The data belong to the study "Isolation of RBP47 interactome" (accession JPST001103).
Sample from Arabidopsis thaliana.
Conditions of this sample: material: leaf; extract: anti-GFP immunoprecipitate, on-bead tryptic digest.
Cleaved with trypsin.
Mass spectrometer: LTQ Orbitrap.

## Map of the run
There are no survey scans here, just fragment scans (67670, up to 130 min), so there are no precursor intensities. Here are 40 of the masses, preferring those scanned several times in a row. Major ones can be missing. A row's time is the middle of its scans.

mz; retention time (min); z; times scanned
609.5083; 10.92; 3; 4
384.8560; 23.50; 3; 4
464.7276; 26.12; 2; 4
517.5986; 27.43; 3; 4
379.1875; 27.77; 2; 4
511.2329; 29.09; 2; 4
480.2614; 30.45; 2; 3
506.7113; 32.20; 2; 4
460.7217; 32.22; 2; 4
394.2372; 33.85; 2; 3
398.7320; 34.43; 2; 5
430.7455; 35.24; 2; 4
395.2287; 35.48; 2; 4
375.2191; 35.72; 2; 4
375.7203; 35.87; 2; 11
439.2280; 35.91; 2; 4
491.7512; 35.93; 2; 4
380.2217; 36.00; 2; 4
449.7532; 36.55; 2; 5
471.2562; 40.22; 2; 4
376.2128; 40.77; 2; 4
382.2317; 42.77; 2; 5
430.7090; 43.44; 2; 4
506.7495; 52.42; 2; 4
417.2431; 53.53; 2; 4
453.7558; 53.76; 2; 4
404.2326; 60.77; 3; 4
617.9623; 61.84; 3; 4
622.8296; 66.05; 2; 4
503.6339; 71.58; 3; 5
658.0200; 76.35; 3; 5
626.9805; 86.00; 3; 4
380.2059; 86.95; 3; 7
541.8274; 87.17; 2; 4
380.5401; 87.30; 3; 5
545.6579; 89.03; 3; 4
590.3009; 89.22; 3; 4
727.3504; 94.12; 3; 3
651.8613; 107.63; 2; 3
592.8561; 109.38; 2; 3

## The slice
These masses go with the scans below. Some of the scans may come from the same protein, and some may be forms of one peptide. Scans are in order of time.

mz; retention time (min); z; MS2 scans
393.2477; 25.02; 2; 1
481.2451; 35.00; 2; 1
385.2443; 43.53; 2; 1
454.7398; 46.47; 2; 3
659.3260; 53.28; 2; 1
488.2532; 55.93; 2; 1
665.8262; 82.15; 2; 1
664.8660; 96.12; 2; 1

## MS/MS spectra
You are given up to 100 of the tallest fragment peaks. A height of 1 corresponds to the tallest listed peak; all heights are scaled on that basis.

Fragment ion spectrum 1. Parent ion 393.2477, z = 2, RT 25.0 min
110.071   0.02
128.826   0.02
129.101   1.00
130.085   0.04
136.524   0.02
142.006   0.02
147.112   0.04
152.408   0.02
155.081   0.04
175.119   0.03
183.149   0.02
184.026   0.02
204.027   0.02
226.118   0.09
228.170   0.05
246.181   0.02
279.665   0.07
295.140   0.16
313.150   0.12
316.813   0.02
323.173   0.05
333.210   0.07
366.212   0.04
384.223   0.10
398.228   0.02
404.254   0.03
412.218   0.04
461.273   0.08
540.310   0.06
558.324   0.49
Matched peaks: y1 (147.112), y2 (246.181), y3 (333.210), y4 (404.254), y5 (461.273), y6 (558.324), y6 2+ (279.665), b2 (228.170), b6 (540.310), y1-H2O (129.101), y1-NH3 (130.085), internal-PGA (226.118), internal-PGAS (313.150), internal-PGASV (412.218)
Sequence: VKPGASVK
Posterior probability: 0.99

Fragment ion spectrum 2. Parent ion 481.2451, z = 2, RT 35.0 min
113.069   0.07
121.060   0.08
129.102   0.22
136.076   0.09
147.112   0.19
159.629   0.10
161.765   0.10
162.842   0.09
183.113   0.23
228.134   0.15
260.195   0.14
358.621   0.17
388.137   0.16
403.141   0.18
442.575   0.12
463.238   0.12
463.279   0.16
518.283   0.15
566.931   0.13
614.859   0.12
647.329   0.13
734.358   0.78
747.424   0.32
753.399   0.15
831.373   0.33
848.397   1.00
Matched peaks: y1 (147.112), y2 (260.195), y4 (518.283), y5 (647.329), y6 (734.358), y7 (848.397), b2 (228.134), y1-H2O (129.102), y7-NH3 (831.373), internal-EEE (388.137)
Sequence: INSEEEIK
Posterior probability: 0.99
From: Protein TIC 214 (TIC214, P56785) (or a close relative)

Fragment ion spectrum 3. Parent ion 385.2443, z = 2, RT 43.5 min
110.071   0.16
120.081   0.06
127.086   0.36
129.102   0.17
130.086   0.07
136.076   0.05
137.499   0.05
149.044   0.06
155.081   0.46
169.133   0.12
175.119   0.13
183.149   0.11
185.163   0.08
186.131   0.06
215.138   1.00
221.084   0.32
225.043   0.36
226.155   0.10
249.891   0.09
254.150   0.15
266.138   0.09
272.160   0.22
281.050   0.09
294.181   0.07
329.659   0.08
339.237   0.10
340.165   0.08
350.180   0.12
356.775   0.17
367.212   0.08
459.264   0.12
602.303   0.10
Matched peaks: no ion series assigned
Sequence: unknown

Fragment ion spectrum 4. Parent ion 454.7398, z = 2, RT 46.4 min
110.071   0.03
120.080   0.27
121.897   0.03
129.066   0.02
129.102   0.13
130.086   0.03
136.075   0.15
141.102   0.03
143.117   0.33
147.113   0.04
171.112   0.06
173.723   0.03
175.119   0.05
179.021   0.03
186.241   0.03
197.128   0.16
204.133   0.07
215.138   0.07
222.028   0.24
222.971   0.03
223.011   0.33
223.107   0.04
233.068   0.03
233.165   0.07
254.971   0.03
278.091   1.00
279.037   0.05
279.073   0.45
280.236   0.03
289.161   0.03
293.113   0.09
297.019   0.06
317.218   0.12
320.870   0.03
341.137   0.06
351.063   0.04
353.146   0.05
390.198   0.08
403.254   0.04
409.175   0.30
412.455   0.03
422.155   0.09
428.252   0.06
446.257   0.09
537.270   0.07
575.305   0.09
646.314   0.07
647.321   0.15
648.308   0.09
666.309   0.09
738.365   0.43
Matched peaks: y1 (147.113), y2 (204.133), y3 (317.218), y4 (446.257), y5 (575.305), y6 (738.365), b2 (171.112), y1-H2O (129.102), y1-NH3 (130.086), y4-H2O (428.252), a2 (143.117), internal-YEE (422.155), immonium Y (136.075)
Sequence: AVYEELGK
Posterior probability: 0.99
From: Signal recognition particle subunit SRP68 (At5g61970, A0A654GEA1)

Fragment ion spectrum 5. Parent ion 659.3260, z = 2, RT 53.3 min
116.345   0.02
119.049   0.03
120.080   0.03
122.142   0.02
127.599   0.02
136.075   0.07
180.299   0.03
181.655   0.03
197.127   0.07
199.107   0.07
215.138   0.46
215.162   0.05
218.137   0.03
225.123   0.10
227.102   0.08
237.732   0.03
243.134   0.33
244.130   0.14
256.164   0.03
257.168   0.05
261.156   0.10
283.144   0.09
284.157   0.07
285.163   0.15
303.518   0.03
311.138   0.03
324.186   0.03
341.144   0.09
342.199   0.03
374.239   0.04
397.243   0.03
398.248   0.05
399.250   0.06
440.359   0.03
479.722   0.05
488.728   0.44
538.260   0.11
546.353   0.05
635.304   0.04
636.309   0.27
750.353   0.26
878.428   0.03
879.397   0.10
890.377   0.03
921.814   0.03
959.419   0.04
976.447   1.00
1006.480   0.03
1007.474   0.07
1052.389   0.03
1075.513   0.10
Matched peaks: y5 (636.309), y6 (750.353), y7 (879.397), y8 (976.447), y8 2+ (488.728), y9 (1075.513), y9 2+ (538.260), b2 (243.134), b3 (342.199), y8-NH3 (959.419), y8-H2O 2+ (479.722), b2-H2O (225.123), b3-H2O (324.186), a2 (215.138), internal-VP (197.127), internal-PE-CO (199.107), internal-PE (227.102), internal-PEN (341.144), immonium Y (136.075)
Sequence: EIVPENPNSYR
Posterior probability: 0.99
From: Large ribosomal subunit protein bL27c (RPL27, Q9FLN4)

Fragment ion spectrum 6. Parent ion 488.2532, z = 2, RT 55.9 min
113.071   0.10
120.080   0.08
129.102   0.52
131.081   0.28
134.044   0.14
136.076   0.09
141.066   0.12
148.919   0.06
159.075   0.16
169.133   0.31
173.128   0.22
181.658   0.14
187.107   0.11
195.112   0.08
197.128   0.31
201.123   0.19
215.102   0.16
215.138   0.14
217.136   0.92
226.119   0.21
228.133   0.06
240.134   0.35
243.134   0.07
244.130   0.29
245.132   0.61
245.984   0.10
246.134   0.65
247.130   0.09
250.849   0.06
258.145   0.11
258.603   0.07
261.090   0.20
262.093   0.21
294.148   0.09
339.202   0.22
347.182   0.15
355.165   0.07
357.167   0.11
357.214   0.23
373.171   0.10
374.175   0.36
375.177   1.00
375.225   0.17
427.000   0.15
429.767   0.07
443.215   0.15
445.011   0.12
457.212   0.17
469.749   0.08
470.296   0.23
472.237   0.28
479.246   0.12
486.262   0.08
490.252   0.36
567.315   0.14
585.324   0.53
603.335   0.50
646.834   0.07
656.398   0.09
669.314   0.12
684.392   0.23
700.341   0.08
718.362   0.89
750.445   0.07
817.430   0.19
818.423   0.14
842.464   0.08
Matched peaks: y3 (375.225), y4 (490.252), y5 (603.335), y6 (718.362), b2 (258.145), b3 (373.171), b4 (486.262), y1-H2O (129.102), y2-H2O (244.130), y3-H2O (357.214), y4-H2O (472.237), y5-H2O (585.324), b2-H2O (240.134), b3-H2O (355.165), precursor-H2O 2+ (479.246)
Sequence: KEDLDLDK
Posterior probability: 0.90
From: a variant or close relative of Protein TIC 214 (TIC214, P56785)

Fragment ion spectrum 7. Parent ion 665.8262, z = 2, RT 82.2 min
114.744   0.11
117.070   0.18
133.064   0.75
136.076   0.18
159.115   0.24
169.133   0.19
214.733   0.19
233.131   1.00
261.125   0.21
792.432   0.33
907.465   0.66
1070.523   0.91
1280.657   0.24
Matched peaks: y7 (792.432), y8 (907.465), y9 (1070.523), b2 (261.125), a2 (233.131), immonium Y (136.076)
Sequence: M[+15.9949]IYDVNSGLFR
Posterior probability: 0.90
From: Wound-induced basic protein (At3g07230, A0A654F4Y0)

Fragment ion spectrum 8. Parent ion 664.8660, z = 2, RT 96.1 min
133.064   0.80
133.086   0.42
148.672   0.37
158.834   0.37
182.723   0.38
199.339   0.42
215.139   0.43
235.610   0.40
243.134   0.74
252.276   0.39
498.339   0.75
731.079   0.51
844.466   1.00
Matched peaks: y4 (498.339), y7 (844.466), b2 (243.134), a2 (215.139)
Sequence: ELLESQMPLLR
Posterior probability: 0.70
From: E3 UFM1-protein ligase 1 homolog (At3g46220, Q9LX73), if the peptide is right

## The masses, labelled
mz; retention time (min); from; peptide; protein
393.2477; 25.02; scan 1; VKPGASVK; -
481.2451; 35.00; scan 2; INSEEEIK; TIC214 (or a close relative)
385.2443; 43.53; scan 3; unknown; -
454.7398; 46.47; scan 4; AVYEELGK; Signal recognition particle subunit SRP68 (A0A654GEA1)
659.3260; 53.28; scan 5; EIVPENPNSYR; RPL27
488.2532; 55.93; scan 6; KEDLDLDK; a variant or close relative of TIC214
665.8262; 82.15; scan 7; M[+15.9949]IYDVNSGLFR; Wound-induced basic protein (A0A654F4Y0)
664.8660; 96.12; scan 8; ELLESQMPLLR (uncertain); At3g46220, if the peptide is right

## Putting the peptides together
- Scans 2 and 6: 2 peptides of Protein TIC 214 (TIC214, P56785) or of its close relatives.